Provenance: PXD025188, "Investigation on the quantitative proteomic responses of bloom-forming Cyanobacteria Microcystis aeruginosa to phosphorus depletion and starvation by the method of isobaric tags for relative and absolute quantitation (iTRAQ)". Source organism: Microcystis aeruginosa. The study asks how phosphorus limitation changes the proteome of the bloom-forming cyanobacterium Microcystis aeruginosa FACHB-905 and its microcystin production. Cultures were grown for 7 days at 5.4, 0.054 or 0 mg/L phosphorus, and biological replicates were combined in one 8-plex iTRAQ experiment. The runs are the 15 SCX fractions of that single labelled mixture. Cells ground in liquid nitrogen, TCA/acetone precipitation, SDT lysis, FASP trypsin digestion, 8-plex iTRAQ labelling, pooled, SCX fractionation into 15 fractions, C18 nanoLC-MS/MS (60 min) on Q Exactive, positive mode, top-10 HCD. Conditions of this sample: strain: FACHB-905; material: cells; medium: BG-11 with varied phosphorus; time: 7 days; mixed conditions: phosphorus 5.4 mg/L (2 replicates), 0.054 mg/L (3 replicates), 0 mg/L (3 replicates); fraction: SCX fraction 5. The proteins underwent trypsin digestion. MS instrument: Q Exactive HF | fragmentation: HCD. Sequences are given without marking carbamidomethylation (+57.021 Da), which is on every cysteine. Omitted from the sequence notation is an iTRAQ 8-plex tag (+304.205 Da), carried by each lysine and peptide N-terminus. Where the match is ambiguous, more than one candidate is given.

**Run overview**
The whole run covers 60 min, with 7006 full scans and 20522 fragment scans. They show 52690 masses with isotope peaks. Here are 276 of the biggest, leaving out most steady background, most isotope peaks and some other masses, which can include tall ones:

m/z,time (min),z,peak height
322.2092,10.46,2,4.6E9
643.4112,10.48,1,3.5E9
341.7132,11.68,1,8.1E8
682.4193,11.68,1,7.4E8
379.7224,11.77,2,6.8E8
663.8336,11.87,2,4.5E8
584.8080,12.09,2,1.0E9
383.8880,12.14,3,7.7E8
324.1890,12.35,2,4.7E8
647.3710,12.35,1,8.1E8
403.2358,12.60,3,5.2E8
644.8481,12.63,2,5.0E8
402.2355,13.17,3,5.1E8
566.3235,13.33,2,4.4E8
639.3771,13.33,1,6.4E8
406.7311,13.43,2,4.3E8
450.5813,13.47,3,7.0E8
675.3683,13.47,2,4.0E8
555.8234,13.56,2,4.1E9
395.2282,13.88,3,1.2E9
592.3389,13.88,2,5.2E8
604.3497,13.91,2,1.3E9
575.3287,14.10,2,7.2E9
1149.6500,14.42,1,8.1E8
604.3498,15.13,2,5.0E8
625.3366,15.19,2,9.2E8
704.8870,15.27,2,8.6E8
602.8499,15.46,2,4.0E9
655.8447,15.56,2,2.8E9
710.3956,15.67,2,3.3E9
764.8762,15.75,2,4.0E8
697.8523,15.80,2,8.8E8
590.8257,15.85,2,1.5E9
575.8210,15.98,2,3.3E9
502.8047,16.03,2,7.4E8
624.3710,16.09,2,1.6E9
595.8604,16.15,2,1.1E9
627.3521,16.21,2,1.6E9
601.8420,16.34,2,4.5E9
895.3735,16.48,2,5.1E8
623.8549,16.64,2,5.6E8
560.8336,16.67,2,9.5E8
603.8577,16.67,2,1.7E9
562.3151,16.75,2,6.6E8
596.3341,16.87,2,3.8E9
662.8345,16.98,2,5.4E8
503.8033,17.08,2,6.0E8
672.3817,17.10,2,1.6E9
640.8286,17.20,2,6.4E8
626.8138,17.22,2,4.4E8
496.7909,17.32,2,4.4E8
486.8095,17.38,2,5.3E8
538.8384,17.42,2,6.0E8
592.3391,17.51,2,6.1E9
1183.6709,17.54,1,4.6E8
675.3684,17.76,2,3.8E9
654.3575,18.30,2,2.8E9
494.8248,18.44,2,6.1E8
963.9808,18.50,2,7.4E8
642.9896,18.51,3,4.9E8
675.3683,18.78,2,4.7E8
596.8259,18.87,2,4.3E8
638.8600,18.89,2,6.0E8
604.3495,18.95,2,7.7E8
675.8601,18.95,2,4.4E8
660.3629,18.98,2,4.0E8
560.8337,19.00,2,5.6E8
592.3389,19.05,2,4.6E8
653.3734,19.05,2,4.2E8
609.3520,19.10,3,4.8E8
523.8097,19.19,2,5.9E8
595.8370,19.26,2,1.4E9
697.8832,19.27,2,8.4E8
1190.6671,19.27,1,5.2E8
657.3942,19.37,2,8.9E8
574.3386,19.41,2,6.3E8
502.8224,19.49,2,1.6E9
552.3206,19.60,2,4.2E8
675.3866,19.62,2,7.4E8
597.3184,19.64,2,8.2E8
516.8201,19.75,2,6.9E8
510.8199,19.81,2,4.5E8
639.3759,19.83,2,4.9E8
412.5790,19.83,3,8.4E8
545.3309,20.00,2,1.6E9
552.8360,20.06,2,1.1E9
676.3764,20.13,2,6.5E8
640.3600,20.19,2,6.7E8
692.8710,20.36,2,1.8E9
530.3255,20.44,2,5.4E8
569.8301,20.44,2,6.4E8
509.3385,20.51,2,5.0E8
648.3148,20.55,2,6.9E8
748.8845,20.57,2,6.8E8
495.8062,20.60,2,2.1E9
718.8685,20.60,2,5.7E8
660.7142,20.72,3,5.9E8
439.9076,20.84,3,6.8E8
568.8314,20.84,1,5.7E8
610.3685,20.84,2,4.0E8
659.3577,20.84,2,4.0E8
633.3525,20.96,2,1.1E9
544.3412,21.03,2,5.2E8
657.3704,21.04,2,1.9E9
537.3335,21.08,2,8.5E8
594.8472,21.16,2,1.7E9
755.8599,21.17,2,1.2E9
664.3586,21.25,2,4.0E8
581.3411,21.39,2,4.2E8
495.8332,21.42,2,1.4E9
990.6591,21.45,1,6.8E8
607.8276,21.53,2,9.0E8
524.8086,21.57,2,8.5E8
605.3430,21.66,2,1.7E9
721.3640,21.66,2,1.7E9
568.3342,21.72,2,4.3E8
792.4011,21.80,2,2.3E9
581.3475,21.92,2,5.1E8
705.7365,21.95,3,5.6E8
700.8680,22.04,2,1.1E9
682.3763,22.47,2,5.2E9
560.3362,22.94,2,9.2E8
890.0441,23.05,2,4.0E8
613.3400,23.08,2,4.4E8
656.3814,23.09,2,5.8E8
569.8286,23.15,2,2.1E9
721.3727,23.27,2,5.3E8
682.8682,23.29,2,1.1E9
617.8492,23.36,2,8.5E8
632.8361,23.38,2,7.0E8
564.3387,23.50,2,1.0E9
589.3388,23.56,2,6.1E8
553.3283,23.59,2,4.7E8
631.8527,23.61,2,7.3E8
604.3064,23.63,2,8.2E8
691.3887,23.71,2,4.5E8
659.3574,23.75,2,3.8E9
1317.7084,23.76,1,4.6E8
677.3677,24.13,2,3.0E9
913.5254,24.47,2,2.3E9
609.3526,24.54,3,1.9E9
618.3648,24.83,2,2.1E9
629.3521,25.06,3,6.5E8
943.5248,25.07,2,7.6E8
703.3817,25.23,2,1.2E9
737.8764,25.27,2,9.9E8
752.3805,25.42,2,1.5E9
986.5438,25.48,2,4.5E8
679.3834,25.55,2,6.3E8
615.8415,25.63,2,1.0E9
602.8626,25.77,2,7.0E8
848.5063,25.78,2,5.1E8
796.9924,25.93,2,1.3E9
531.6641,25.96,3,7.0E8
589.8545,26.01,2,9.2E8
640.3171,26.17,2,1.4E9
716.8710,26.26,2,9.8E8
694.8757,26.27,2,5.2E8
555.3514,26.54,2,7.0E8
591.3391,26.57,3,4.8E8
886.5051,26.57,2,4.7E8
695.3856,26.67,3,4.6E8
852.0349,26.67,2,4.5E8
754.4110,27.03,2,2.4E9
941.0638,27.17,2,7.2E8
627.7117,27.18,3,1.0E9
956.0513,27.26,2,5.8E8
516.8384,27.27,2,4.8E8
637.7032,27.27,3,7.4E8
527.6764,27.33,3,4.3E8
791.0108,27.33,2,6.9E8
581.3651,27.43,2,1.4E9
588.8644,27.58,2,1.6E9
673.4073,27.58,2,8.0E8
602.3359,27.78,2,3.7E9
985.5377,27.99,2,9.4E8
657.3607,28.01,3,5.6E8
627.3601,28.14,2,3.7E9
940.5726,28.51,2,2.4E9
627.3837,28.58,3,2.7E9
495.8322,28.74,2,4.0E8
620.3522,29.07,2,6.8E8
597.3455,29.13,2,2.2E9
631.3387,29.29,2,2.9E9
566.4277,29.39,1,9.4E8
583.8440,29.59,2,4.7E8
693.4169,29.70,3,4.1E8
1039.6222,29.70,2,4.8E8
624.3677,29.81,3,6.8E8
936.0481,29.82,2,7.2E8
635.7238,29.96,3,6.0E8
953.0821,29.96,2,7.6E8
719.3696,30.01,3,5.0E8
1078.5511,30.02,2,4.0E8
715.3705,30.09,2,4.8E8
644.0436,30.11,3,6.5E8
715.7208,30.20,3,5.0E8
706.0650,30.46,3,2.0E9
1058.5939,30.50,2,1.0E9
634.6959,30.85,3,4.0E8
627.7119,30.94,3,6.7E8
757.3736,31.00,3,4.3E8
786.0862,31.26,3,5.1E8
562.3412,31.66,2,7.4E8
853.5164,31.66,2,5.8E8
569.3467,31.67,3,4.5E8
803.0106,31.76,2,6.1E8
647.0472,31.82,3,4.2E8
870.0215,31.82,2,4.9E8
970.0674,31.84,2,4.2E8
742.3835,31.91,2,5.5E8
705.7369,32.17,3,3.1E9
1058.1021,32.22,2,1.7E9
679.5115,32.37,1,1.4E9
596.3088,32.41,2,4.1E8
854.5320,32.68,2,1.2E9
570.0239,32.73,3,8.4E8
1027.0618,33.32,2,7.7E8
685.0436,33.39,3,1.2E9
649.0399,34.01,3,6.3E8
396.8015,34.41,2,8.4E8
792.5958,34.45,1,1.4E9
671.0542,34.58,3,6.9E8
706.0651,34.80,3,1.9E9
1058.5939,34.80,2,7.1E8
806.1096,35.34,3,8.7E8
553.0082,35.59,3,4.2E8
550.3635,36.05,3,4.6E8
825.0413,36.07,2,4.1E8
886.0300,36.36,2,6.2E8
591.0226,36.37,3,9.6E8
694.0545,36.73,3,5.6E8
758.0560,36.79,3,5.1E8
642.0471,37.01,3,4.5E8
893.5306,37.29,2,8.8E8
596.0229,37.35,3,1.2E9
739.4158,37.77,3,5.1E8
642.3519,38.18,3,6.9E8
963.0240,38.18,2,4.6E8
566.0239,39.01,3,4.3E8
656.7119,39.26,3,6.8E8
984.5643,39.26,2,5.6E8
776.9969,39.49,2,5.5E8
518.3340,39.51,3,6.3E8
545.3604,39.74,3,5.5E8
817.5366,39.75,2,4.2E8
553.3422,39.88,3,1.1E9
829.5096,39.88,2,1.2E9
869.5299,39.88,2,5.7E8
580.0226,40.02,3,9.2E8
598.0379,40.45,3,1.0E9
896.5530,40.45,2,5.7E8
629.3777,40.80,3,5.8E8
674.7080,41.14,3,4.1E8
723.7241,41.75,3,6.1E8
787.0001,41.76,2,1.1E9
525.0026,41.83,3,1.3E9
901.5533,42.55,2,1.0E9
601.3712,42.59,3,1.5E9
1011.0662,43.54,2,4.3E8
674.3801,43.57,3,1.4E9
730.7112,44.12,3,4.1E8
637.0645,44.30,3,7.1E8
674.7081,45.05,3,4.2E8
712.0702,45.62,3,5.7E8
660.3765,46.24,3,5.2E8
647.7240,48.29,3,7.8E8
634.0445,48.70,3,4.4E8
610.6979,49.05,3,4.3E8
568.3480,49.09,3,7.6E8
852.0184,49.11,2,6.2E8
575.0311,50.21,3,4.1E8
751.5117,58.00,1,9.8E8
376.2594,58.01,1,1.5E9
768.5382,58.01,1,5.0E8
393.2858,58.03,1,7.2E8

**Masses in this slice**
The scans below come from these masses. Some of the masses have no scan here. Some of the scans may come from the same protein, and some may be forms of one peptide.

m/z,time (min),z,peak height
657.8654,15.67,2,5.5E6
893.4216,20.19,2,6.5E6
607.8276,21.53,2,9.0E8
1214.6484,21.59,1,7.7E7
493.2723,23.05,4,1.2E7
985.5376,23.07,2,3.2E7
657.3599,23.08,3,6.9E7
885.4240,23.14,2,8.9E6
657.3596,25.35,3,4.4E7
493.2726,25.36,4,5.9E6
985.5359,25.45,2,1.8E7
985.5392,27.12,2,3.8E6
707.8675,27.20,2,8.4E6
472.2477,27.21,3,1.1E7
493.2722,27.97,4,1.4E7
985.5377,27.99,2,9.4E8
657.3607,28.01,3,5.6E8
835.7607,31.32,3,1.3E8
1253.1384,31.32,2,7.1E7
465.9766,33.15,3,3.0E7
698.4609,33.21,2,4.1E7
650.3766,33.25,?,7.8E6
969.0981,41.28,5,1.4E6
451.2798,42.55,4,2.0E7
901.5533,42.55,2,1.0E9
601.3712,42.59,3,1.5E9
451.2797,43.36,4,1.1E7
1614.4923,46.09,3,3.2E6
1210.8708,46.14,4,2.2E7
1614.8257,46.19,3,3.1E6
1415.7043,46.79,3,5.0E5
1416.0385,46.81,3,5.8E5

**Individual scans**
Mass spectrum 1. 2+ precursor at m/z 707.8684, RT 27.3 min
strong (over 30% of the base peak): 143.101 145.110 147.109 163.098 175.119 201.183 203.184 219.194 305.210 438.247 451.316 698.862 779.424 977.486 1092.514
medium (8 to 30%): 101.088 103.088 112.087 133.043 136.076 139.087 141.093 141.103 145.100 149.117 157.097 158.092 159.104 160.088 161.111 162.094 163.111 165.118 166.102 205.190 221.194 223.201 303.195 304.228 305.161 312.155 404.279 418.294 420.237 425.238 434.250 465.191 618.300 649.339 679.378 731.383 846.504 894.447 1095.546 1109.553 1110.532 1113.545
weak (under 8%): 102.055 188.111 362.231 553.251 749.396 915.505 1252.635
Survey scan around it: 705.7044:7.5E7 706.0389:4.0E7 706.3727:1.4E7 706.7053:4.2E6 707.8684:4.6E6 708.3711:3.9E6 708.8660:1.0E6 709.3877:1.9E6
Call: DTDLLACFR
Estimated probability: 99%
Annotated peaks: {"112.09": "imm R-NH3", "133.04": "imm C(cam)", "158.09": "y1-NH3+", "175.12": "y1+", "305.16": "y2-NH3+", "305.21": "tag ion", "420.24": "b1+", "465.19": "y3-NH3+", "553.25": "y4+", "618.30": "b3-H2O+", "698.86": "p-H2O++", "731.38": "b4-H2O+", "749.40": "b4+", "779.42": "y6+", "894.45": "y7+", "915.51": "b6-H2O+", "977.49": "y8-H2O+"}

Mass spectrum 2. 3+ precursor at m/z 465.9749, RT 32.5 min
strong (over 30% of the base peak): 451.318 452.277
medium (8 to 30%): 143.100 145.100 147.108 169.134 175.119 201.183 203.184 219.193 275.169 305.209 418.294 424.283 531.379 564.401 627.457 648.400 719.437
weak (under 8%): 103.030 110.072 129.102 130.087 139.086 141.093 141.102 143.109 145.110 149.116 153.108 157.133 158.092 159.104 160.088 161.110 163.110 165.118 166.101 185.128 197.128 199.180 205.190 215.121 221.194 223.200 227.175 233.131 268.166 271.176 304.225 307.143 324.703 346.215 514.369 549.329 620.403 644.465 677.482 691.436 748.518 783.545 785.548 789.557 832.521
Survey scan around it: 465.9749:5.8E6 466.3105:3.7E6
Call: FPVALIK
Estimated probability: 99%
Annotated peaks: {"157.13": "int. AL-CO", "169.13": "int. PV-CO", "185.13": "int. AL", "197.13": "int. PV", "199.18": "int. LI-CO", "227.18": "int. LI", "268.17": "int. PVA", "305.21": "tag ion", "424.28": "a1+", "451.32": "y1+", "452.28": "b1+", "549.33": "b2+", "564.40": "y2+", "620.40": "a3+", "648.40": "b3+", "677.48": "y3+", "719.44": "b4+", "748.52": "y4+", "832.52": "b5+"}

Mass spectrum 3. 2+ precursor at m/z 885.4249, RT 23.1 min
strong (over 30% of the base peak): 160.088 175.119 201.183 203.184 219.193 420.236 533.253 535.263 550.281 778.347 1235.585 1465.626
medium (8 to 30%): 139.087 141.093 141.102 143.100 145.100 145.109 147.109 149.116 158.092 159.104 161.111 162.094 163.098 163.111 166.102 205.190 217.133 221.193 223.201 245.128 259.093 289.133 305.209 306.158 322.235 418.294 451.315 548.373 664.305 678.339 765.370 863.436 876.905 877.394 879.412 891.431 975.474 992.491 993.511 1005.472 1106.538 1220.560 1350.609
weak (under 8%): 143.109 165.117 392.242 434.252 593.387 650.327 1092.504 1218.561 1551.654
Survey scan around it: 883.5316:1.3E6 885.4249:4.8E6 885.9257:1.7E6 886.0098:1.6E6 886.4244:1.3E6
Call: DDENINSQPFMR
Estimated probability: 99%
Annotated peaks: {"158.09": "y1-NH3+", "175.12": "y1+", "217.13": "int. PF-CO", "245.13": "int. PF", "289.13": "y2-NH3+", "305.21": "tag ion", "306.16": "y2+", "392.24": "a1+", "420.24": "b1+", "533.25": "y4-NH3+", "535.26": "b2+", "550.28": "y4+", "664.31": "b3+", "678.34": "y5+", "765.37": "y6+", "778.35": "b4+", "863.44": "a5+", "876.91": "p-NH3++", "879.41": "y7+", "891.43": "b5+", "975.47": "y8-NH3+", "992.49": "y8+", "1005.47": "b6+", "1092.50": "b7+", "1106.54": "y9+", "1218.56": "y10-NH3+", "1220.56": "b8+", "1235.59": "y10+", "1350.61": "y11+"}

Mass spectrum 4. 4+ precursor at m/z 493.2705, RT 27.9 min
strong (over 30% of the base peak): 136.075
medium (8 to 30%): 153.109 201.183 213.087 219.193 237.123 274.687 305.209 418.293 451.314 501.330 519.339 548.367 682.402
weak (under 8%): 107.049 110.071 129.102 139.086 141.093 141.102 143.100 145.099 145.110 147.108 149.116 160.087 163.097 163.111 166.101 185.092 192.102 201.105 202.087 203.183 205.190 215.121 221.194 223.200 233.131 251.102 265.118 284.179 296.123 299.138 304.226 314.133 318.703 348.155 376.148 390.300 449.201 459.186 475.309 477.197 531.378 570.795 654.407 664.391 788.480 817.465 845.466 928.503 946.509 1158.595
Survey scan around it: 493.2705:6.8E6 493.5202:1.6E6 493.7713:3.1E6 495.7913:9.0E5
Call: LTYYTPDYTPK
Estimated probability: 99%
Annotated peaks: {"136.08": "imm Y", "185.09": "int. PD-CO", "213.09": "int. PD", "237.12": "int. TY-CO", "265.12": "int. TY", "274.69": "y2++", "296.12": "int. TPD-H2O", "305.21": "tag ion", "314.13": "int. TPD", "376.15": "int. PDY", "390.30": "a1+", "418.29": "b1+", "451.31": "y1+", "477.20": "int. YTPD", "501.33": "b2-H2O+", "519.34": "b2+", "548.37": "y2+", "654.41": "a3+", "664.39": "b3-H2O+", "682.40": "b3+", "817.47": "a4+", "845.47": "b4+", "928.50": "b5-H2O+", "946.51": "b5+", "1158.60": "b7+"}

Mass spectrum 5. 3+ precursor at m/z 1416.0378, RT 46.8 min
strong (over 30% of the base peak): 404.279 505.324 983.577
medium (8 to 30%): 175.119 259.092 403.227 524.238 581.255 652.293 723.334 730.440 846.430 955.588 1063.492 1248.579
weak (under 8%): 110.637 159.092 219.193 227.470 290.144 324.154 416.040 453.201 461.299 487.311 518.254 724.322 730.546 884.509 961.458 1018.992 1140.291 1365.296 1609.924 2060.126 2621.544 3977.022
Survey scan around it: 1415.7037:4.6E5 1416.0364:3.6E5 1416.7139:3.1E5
Call: VTPQPGVPPEEAGAAVAAESSTGTWTTVWTDNLTDLDR at M+2
Estimated probability: 90%
Annotated peaks: {"159.09": "imm W", "175.12": "y1+", "259.09": "int. EE", "290.14": "y2+", "324.15": "int. PPE", "403.23": "y3+", "404.28": "b1+", "487.31": "b2-H2O+", "505.32": "b2+", "518.25": "y4+", "581.26": "int. PPEEAG", "730.44": "b4+", "846.43": "y7+", "884.51": "b6+", "955.59": "a7+", "961.46": "y8+", "983.58": "b7+", "1248.58": "y10+"}

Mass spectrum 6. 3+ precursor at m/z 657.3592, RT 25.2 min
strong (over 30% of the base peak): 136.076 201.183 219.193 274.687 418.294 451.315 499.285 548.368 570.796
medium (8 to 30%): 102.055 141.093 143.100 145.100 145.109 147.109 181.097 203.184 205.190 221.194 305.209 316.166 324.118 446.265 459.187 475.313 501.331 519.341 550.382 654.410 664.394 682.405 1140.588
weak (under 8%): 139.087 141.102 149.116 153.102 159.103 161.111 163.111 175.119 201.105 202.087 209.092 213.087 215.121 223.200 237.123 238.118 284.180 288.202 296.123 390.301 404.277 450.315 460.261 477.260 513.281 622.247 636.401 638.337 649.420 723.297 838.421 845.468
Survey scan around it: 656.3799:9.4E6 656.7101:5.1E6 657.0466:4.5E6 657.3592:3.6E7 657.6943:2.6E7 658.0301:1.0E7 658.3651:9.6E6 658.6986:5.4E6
The same neutral mass as scan 4, at another charge, but 3 min earlier. Shared peaks include scan 4's b1+, b2+, b3+, b4+, y1+, y2+ and y2++.
Call: LTYYTPDYTPK
Estimated probability: 99%
Annotated peaks: {"136.08": "imm Y", "213.09": "int. PD", "274.69": "y2++", "305.21": "tag ion", "390.30": "a1+", "418.29": "b1+", "451.32": "y1+", "501.33": "b2-H2O+", "519.34": "b2+", "548.37": "y2+", "649.42": "y3+", "654.41": "a3+", "664.39": "b3-H2O+", "682.41": "b3+", "845.47": "b4+", "1140.59": "b7-H2O+"}

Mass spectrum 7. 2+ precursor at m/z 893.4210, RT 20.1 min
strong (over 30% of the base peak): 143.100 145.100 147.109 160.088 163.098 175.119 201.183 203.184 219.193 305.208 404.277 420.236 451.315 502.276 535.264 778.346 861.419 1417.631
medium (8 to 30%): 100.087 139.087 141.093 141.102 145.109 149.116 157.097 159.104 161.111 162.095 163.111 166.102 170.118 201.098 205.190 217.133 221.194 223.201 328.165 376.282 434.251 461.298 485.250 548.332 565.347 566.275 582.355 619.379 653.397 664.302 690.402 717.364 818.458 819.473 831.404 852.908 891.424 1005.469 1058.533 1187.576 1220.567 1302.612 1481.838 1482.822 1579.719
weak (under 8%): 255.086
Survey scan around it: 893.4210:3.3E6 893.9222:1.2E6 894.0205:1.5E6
Relative to scan 3, this peptide measures about 15.99 Da heavier. Recurring here: scan 3's b1+, b2+, b3+, b4+, b5+, b6+, b8+ and y1+. Shifted by that mass: that scan's y4+ to 566.28.
Call: DDENINSQPFM(+15.99)R
Estimated probability: 99%
Annotated peaks: {"175.12": "y1+", "305.21": "tag ion", "420.24": "b1+", "502.28": "y4-CH4SO+", "535.26": "b2+", "566.28": "y4+", "664.30": "b3+", "717.36": "y6-CH4SO+", "778.35": "b4+", "831.40": "y7-CH4SO+", "861.42": "p-CH4SO++", "891.42": "b5+", "1005.47": "b6+", "1058.53": "y9-CH4SO+", "1187.58": "y10-CH4SO+", "1220.57": "b8+"}

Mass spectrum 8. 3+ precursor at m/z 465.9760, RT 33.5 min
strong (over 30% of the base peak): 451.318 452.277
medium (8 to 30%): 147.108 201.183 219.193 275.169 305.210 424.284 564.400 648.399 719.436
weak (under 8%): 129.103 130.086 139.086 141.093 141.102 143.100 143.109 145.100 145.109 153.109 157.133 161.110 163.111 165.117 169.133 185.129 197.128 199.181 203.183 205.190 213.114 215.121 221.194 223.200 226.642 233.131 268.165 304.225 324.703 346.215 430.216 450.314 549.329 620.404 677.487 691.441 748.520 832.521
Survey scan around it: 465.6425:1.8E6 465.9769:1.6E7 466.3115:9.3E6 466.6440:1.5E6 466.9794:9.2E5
Same precursor as scan 2. The peaks in common include scan 2's b2+, b3+, b4+, b5+, y1+, y2+, y3+ and y4+.
Call: FPVALIK
Estimated probability: 99%
Annotated peaks: {"157.13": "int. AL-CO", "169.13": "int. PV-CO", "185.13": "int. AL", "197.13": "int. PV", "268.17": "int. PVA", "305.21": "tag ion", "424.28": "a1+", "451.32": "y1+", "452.28": "b1+", "549.33": "b2+", "564.40": "y2+", "620.40": "a3+", "648.40": "b3+", "677.49": "y3+", "691.44": "a4+", "719.44": "b4+", "748.52": "y4+", "832.52": "b5+"}

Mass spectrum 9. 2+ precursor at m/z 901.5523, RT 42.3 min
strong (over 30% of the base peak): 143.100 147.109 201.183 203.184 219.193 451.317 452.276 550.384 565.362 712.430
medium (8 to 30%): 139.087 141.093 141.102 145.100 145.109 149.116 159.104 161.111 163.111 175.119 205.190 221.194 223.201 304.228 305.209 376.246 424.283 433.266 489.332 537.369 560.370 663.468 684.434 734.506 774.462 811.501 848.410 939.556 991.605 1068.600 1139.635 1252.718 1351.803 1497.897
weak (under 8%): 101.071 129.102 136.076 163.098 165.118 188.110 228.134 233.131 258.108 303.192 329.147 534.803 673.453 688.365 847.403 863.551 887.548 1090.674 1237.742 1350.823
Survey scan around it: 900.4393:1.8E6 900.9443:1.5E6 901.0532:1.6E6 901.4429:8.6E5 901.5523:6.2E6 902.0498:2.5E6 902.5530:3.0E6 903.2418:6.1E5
Call: FLFVQEAIVK
Estimated probability: 99%
Annotated peaks: {"101.07": "imm Q", "228.13": "int. VQ", "258.11": "int. QE", "329.15": "int. QEA", "424.28": "a1+", "451.32": "y1+", "452.28": "b1+", "537.37": "a2+", "550.38": "y2+", "565.36": "b2+", "663.47": "y3+", "684.43": "a3+", "712.43": "b3+", "734.51": "y4+", "811.50": "b4+", "863.55": "y5+", "939.56": "b5+", "991.61": "y6+", "1068.60": "b6+", "1090.67": "y7+", "1139.64": "b7+", "1237.74": "y8+", "1252.72": "b8+", "1350.82": "y9+"}

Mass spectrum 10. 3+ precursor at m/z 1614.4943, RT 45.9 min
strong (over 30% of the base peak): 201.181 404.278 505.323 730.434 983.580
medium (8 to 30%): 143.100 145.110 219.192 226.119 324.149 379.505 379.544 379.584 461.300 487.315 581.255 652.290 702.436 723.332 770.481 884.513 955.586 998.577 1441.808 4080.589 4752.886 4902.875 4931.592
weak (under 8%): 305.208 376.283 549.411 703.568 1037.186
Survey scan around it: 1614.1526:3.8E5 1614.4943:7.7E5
Call: VTPQPGVPPEEAGAAVAAESSTGTWTTVWTDNLTDLDRYK at M+2
Estimated probability: 60%
Annotated peaks: {"226.12": "int. PQ", "376.28": "a1+", "404.28": "b1+", "487.32": "b2-H2O+", "505.32": "b2+", "581.26": "int. PPEEAG", "730.43": "b4+", "770.48": "y3+", "884.51": "b6+", "955.59": "a7+", "983.58": "b7+", "998.58": "y5+", "1441.81": "y9+"}

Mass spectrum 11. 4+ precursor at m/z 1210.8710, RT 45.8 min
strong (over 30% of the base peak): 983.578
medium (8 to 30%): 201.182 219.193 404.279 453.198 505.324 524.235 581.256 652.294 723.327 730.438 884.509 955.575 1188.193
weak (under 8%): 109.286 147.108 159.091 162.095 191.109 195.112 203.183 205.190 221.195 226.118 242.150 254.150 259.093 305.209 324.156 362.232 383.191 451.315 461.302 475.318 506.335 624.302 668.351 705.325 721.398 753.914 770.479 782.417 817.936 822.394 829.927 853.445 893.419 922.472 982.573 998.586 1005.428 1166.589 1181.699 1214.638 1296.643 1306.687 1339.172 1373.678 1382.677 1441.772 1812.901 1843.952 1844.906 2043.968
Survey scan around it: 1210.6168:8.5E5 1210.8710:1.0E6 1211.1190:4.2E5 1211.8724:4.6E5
Call: VTPQPGVPPEEAGAAVAAESSTGTWTTVWTDNLTDLDRYK at M+1
Estimated probability: 90%
Annotated peaks: {"159.09": "imm W", "195.11": "int. PP", "226.12": "int. PQ", "242.15": "int. AAV", "254.15": "int. PGV", "259.09": "int. EE", "305.21": "tag ion", "324.16": "int. PPE", "404.28": "b1+", "451.32": "y1+", "453.20": "int. PPEE", "505.32": "b2+", "524.24": "int. PPEEA", "581.26": "int. PPEEAG", "721.40": "y9++", "730.44": "b4+", "770.48": "y3+", "884.51": "b6+", "922.47": "y12++", "983.58": "b7+", "998.59": "y5+", "1339.17": "y20++", "1373.68": "y21-H2O++", "1382.68": "y21++", "1441.77": "y9+", "1843.95": "y12+"}

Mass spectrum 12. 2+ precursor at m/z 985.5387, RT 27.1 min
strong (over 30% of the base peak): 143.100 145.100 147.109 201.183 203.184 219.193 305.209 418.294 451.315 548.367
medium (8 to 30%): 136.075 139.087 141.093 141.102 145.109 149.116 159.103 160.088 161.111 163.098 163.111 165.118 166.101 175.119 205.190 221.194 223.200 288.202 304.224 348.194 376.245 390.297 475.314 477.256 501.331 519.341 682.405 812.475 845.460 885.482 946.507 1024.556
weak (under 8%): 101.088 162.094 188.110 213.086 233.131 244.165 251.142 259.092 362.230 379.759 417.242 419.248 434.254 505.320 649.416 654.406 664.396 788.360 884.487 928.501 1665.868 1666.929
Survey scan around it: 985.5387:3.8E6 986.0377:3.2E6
Same neutral mass as scan 6, at another charge, but 2 min later. Recurring here: scan 6's b1+, b2+, b3+, b4+, y1+, y2+ and y3+.
Call: LTYYTPDYTPK
Estimated probability: 99%
Annotated peaks: {"136.08": "imm Y", "305.21": "tag ion", "390.30": "a1+", "418.29": "b1+", "451.32": "y1+", "501.33": "b2-H2O+", "519.34": "b2+", "548.37": "y2+", "649.42": "y3+", "654.41": "a3+", "664.40": "b3-H2O+", "682.41": "b3+", "812.48": "y4+", "845.46": "b4+", "928.50": "b5-H2O+", "946.51": "b5+", "1024.56": "y6+"}

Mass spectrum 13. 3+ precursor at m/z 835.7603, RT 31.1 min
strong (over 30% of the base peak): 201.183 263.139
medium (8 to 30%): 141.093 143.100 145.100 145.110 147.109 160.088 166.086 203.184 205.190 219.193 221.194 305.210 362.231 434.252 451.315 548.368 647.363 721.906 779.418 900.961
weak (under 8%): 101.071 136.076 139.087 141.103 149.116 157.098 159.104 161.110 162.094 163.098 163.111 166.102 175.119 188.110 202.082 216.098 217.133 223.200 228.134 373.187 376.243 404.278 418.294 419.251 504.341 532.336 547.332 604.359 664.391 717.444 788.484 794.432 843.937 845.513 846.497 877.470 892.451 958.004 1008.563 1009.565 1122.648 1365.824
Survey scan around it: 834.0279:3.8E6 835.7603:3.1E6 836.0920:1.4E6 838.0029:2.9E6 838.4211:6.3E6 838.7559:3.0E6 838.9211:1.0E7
Call: GGLDFTKDDENINSQPF
Estimated probability: 99%
Annotated peaks: {"101.07": "imm Q", "166.09": "y1+", "263.14": "y2+", "305.21": "tag ion", "362.23": "b1+", "373.19": "y3-H2O+", "419.25": "b2+", "504.34": "a3+", "532.34": "b3+", "647.36": "b4+", "664.39": "b7++", "721.91": "b8++", "779.42": "b9++", "794.43": "b5+", "843.94": "b10++", "877.47": "b6-H2O+", "892.45": "b11-NH3++", "900.96": "b11++"}

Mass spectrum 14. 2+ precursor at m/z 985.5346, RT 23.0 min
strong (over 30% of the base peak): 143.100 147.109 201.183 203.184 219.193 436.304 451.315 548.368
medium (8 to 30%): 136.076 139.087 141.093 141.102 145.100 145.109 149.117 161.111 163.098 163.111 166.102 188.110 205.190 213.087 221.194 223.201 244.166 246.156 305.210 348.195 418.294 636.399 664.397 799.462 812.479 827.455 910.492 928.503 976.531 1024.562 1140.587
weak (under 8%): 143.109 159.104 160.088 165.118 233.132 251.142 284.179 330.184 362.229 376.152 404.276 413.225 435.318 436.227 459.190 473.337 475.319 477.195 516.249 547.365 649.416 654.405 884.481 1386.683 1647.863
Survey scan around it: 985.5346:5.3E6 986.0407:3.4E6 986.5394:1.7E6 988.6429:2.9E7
Same neutral mass as scan 6, in a different charge state, but 2 min earlier. Shared peaks include scan 6's b1+, y1+, y2+ and y3+.
Call: LTYYTPDYTPK
Estimated probability: 99%
Annotated peaks: {"136.08": "imm Y", "305.21": "tag ion", "418.29": "b1+", "451.32": "y1+", "477.20": "int. YTPD", "548.37": "y2+", "649.42": "y3+", "654.41": "a3+", "664.40": "b3-H2O+", "812.48": "y4+", "827.46": "b4-H2O+", "928.50": "b5-H2O+", "976.53": "p-H2O++", "1024.56": "y6+", "1140.59": "b7-H2O+"}

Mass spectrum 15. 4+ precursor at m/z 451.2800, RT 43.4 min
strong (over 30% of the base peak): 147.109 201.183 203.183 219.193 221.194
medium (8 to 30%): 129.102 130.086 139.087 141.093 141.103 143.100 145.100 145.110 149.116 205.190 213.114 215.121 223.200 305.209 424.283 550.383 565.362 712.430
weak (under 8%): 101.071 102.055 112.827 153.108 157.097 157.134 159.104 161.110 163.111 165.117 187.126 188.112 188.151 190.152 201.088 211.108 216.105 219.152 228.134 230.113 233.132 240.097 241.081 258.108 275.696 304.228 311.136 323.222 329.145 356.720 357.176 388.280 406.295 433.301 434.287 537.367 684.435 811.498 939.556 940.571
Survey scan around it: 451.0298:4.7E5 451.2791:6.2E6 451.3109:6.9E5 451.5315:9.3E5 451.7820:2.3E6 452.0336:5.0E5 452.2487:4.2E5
Same neutral mass as scan 9, at another charge. Recurring here: that scan's b2+, b3+, b4+, b5+ and y2+.
Call: FLFVQEAIVK
Estimated probability: 90%
Annotated peaks: {"101.07": "imm Q", "102.06": "imm E", "275.70": "y2++", "305.21": "tag ion", "424.28": "a1+", "434.29": "y1-NH3+", "537.37": "a2+", "550.38": "y2+", "565.36": "b2+", "684.44": "a3+", "712.43": "b3+", "811.50": "b4+", "939.56": "b5+"}

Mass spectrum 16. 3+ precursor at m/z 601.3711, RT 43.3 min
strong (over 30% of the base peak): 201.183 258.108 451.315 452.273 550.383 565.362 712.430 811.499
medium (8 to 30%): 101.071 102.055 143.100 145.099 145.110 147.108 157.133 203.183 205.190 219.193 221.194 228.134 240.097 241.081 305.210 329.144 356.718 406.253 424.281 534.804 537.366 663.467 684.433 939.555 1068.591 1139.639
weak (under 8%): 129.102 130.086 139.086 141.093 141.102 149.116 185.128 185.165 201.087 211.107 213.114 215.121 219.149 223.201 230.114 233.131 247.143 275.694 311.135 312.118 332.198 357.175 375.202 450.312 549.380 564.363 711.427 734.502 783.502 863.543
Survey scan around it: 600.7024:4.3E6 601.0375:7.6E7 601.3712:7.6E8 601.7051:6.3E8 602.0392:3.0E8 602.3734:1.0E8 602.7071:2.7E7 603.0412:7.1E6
The same neutral mass as scan 15, at another charge and at about the same time. Shared peaks include that scan's b2+, b3+, b4+, b5+, y2+ and y2++.
Call: FLFVQEAIVK
Estimated probability: 99%
Annotated peaks: {"101.07": "imm Q", "102.06": "imm E", "157.13": "int. AI-CO", "185.13": "int. AI", "201.09": "int. EA", "219.15": "int. FV-CO", "228.13": "int. VQ", "230.11": "int. QE-CO", "240.10": "int. QE-H2O", "247.14": "int. FV", "258.11": "int. QE", "275.69": "y2++", "305.21": "tag ion", "311.14": "int. QEA-H2O", "329.14": "int. QEA", "357.18": "int. VQE", "375.20": "int. FVQ", "424.28": "a1+", "451.32": "y1+", "452.27": "b1+", "537.37": "a2+", "550.38": "y2+", "565.36": "b2+", "663.47": "y3+", "684.43": "a3+", "712.43": "b3+", "734.50": "y4+", "783.50": "a4+", "811.50": "b4+", "863.54": "y5+", "939.56": "b5+", "1068.59": "b6+", "1139.64": "b7+"}

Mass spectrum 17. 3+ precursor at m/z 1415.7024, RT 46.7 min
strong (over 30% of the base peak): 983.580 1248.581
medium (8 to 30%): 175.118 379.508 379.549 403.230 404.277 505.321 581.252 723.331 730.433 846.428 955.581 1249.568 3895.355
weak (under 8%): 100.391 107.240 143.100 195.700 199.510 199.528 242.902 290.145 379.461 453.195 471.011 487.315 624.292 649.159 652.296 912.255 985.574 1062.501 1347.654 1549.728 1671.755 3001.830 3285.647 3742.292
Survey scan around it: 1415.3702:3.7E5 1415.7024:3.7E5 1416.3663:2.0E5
Call: VTPQPGVPPEEAGAAVAAESSTGTWTTVWTDNLTDLDR at M+1
Estimated probability: 90%
Annotated peaks: {"175.12": "y1+", "290.15": "y2+", "403.23": "y3+", "404.28": "b1+", "453.20": "int. PPEE", "487.32": "b2-H2O+", "505.32": "b2+", "581.25": "int. PPEEAG", "730.43": "b4+", "846.43": "y7+", "955.58": "a7+", "983.58": "b7+", "1062.50": "y9+", "1248.58": "y10+", "1347.65": "y11+", "1549.73": "y13+"}

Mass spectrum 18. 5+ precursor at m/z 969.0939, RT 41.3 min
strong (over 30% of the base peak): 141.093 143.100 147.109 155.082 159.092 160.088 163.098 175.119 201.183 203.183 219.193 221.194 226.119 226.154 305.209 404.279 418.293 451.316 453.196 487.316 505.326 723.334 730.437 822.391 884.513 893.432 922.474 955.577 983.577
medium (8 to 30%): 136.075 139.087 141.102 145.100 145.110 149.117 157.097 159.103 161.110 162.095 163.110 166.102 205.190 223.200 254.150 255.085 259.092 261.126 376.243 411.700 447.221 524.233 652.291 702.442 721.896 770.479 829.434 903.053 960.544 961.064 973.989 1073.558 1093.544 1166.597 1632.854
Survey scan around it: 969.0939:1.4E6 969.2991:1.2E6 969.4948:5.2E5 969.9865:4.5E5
Call: VTPQPGVPPEEAGAAVAAESSTGTWTTVWTDNLTDLDRYK at M+2
Estimated probability: 60%
Annotated peaks: {"136.08": "imm Y", "159.09": "imm W", "254.15": "int. PGV", "305.21": "tag ion", "404.28": "b1+", "451.32": "y1+", "453.20": "int. PPEE", "487.32": "b2-H2O+", "505.33": "b2+", "524.23": "int. PPEEA", "702.44": "a4+", "730.44": "b4+", "770.48": "y3+", "829.43": "y11++", "884.51": "b6+", "922.47": "y12++", "955.58": "a7+", "983.58": "b7+"}

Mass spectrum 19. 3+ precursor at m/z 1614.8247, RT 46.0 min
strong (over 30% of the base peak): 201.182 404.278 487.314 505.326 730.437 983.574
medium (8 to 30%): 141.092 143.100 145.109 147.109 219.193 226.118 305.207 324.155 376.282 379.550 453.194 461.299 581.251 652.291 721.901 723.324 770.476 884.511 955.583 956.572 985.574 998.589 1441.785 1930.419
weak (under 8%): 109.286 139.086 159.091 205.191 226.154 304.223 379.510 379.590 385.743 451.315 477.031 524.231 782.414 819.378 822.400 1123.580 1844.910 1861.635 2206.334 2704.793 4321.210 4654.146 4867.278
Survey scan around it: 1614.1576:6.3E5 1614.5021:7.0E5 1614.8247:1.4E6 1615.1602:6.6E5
Call: VTPQPGVPPEEAGAAVAAESSTGTWTTVWTDNLTDLDRYK at M+3
Estimated probability: 60%
Annotated peaks: {"159.09": "imm W", "226.12": "int. PQ", "324.16": "int. PPE", "376.28": "a1+", "385.74": "y3++", "404.28": "b1+", "451.32": "y1+", "453.19": "int. PPEE", "487.31": "b2-H2O+", "505.33": "b2+", "524.23": "int. PPEEA", "581.25": "int. PPEEAG", "730.44": "b4+", "770.48": "y3+", "884.51": "b6+", "955.58": "a7+", "983.57": "b7+", "998.59": "y5+", "1441.79": "y9+"}

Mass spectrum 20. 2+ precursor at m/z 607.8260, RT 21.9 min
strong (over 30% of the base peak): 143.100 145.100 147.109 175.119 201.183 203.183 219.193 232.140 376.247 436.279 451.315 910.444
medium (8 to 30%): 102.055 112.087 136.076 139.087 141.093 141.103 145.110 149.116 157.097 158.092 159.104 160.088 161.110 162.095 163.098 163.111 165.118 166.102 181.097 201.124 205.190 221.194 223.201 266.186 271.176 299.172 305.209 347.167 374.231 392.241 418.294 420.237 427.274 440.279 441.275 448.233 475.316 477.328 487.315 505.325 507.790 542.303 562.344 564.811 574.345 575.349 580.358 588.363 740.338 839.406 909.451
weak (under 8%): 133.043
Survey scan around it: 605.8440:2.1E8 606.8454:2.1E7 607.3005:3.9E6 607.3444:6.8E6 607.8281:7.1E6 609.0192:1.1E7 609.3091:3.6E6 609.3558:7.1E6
Call: AVYECLR
Estimated probability: 95%
Annotated peaks: {"102.06": "imm E", "112.09": "imm R-NH3", "133.04": "imm C(cam)", "136.08": "imm Y", "158.09": "y1-NH3+", "175.12": "y1+", "271.18": "y2-NH3+", "376.25": "b1+", "448.23": "y3+", "475.32": "b2+", "740.34": "y5+", "839.41": "y6+", "909.45": "b5-H2O+"}

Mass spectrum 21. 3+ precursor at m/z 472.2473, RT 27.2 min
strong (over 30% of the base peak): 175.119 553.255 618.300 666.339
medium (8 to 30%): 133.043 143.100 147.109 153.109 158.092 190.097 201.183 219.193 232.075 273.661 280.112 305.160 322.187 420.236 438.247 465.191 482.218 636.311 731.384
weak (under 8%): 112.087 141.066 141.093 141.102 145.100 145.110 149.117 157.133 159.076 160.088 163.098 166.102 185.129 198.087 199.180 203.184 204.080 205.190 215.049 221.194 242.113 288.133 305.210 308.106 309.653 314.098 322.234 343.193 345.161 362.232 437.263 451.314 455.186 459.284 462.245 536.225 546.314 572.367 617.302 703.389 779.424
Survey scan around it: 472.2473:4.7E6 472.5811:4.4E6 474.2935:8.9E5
The same neutral mass as scan 1, in a different charge state and at about the same time. Recurring here: that scan's b1+, y1+, y4+ and y6+.
Call: DTDLLACFR
Estimated probability: 99%
Annotated peaks: {"112.09": "imm R-NH3", "133.04": "imm C(cam)", "157.13": "int. LA-CO", "158.09": "y1-NH3+", "175.12": "y1+", "185.13": "int. LA", "204.08": "int. AC-CO", "232.08": "int. AC", "280.11": "int. CF-CO", "305.16": "y2-NH3+", "305.21": "tag ion", "308.11": "int. CF", "322.19": "y2+", "345.16": "int. LAC", "420.24": "b1+", "465.19": "y3-NH3+", "482.22": "y3+", "536.23": "y4-NH3+", "553.26": "y4+", "618.30": "b3-H2O+", "636.31": "b3+", "666.34": "y5+", "731.38": "b4-H2O+", "779.42": "y6+"}

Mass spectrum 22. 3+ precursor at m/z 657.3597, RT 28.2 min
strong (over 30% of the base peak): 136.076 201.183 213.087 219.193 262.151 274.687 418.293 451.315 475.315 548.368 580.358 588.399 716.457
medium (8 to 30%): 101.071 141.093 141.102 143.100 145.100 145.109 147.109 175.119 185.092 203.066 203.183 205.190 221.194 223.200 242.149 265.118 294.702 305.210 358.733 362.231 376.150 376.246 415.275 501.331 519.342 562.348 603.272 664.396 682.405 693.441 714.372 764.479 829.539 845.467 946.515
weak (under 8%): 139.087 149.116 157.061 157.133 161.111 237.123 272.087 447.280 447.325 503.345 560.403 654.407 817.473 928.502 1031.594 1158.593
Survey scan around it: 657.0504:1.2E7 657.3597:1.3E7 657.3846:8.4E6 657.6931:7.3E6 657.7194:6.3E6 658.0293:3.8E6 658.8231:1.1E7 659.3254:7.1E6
The same precursor as scan 6, but 3 min later. Recurring here: that scan's b1+, b2+, b3+, b4+, y1+, y2+ and y2++.
Call: LTYYTPDYTPK
Estimated probability: 99%
Annotated peaks: {"136.08": "imm Y", "274.69": "y2++", "305.21": "tag ion", "376.15": "int. PDY", "418.29": "b1+", "451.32": "y1+", "501.33": "b2-H2O+", "519.34": "b2+", "548.37": "y2+", "654.41": "a3+", "664.40": "b3-H2O+", "682.41": "b3+", "817.47": "a4+", "845.47": "b4+", "928.50": "b5-H2O+", "946.52": "b5+", "1158.59": "b7+"}

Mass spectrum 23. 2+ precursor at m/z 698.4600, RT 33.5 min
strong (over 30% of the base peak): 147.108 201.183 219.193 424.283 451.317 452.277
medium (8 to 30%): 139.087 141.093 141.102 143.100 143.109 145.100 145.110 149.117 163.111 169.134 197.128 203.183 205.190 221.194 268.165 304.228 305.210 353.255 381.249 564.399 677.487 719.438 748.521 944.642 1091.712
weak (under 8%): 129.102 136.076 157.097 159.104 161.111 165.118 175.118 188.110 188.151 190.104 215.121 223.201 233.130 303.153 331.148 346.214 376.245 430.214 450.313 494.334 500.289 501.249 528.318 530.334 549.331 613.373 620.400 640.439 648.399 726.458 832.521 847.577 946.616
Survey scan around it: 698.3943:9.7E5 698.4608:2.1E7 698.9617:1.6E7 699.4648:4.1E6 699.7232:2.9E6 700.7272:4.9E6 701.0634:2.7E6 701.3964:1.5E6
Same neutral mass as scan 8, at another charge and at about the same time. Shared peaks include that scan's b2+, b3+, b4+, b5+, y1+, y2+, y3+ and y4+.
Call: FPVALIK
Estimated probability: 99%
Annotated peaks: {"268.17": "int. PVA", "305.21": "tag ion", "381.25": "int. PVAL", "424.28": "a1+", "451.32": "y1+", "452.28": "b1+", "494.33": "int. PVALI", "549.33": "b2+", "564.40": "y2+", "620.40": "a3+", "648.40": "b3+", "677.49": "y3+", "719.44": "b4+", "748.52": "y4+", "832.52": "b5+", "944.64": "y6+"}

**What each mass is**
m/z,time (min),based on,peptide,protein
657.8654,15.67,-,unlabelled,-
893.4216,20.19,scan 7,DDENINSQPFM(+15.99)R,cbbL
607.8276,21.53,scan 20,AVYECLR,cbbL
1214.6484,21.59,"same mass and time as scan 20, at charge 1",AVYECLR,cbbL
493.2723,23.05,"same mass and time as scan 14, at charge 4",LTYYTPDYTPK,cbbL
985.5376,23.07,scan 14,LTYYTPDYTPK,cbbL
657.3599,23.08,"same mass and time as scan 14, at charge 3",LTYYTPDYTPK,cbbL
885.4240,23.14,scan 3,DDENINSQPFMR,cbbL
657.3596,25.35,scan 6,LTYYTPDYTPK,cbbL
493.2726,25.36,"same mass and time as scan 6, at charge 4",LTYYTPDYTPK,cbbL
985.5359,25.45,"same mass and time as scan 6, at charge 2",LTYYTPDYTPK,cbbL
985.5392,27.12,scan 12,LTYYTPDYTPK,cbbL
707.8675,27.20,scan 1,DTDLLACFR,cbbL
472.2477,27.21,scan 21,DTDLLACFR,cbbL
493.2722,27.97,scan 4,LTYYTPDYTPK,cbbL
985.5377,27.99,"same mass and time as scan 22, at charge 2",LTYYTPDYTPK,cbbL
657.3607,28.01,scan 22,LTYYTPDYTPK,cbbL
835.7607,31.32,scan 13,GGLDFTKDDENINSQPF,cbbL
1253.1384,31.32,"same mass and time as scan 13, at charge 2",GGLDFTKDDENINSQPF,cbbL
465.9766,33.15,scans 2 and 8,FPVALIK,cbbL
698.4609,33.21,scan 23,FPVALIK,cbbL
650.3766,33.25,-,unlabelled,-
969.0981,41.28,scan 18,VTPQPGVPPEEAGAAVAAESSTGTWTTVWTDNLTDLDRYK at M+2 (uncertain),"cbbL, if the peptide is right"
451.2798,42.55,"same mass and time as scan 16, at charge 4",FLFVQEAIVK,cbbL
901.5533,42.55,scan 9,FLFVQEAIVK,cbbL
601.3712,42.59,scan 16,FLFVQEAIVK,cbbL
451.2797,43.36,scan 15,FLFVQEAIVK,cbbL
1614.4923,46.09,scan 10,VTPQPGVPPEEAGAAVAAESSTGTWTTVWTDNLTDLDRYK at M+2 (uncertain),"cbbL, if the peptide is right"
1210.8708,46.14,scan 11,VTPQPGVPPEEAGAAVAAESSTGTWTTVWTDNLTDLDRYK at M+1,cbbL
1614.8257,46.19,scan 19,VTPQPGVPPEEAGAAVAAESSTGTWTTVWTDNLTDLDRYK at M+3 (uncertain),"cbbL, if the peptide is right"
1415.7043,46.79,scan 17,VTPQPGVPPEEAGAAVAAESSTGTWTTVWTDNLTDLDR at M+1,cbbL
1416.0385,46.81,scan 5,VTPQPGVPPEEAGAAVAAESSTGTWTTVWTDNLTDLDR at M+2,cbbL

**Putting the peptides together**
- Scans 1, 2, 3, 4, 5, 6, 7, 8, 9, 11, 12, 13, 14, 15, 16, 17, 20, 21, 22 and 23: 9 peptides of Ribulose bisphosphate carboxylase large chain (cbbL, B0JVL8). These scans cover residues 18-77, 136-142, 184-209 and 214-223 of its 471 residues. Scans 10, 18 and 19 may belong here too.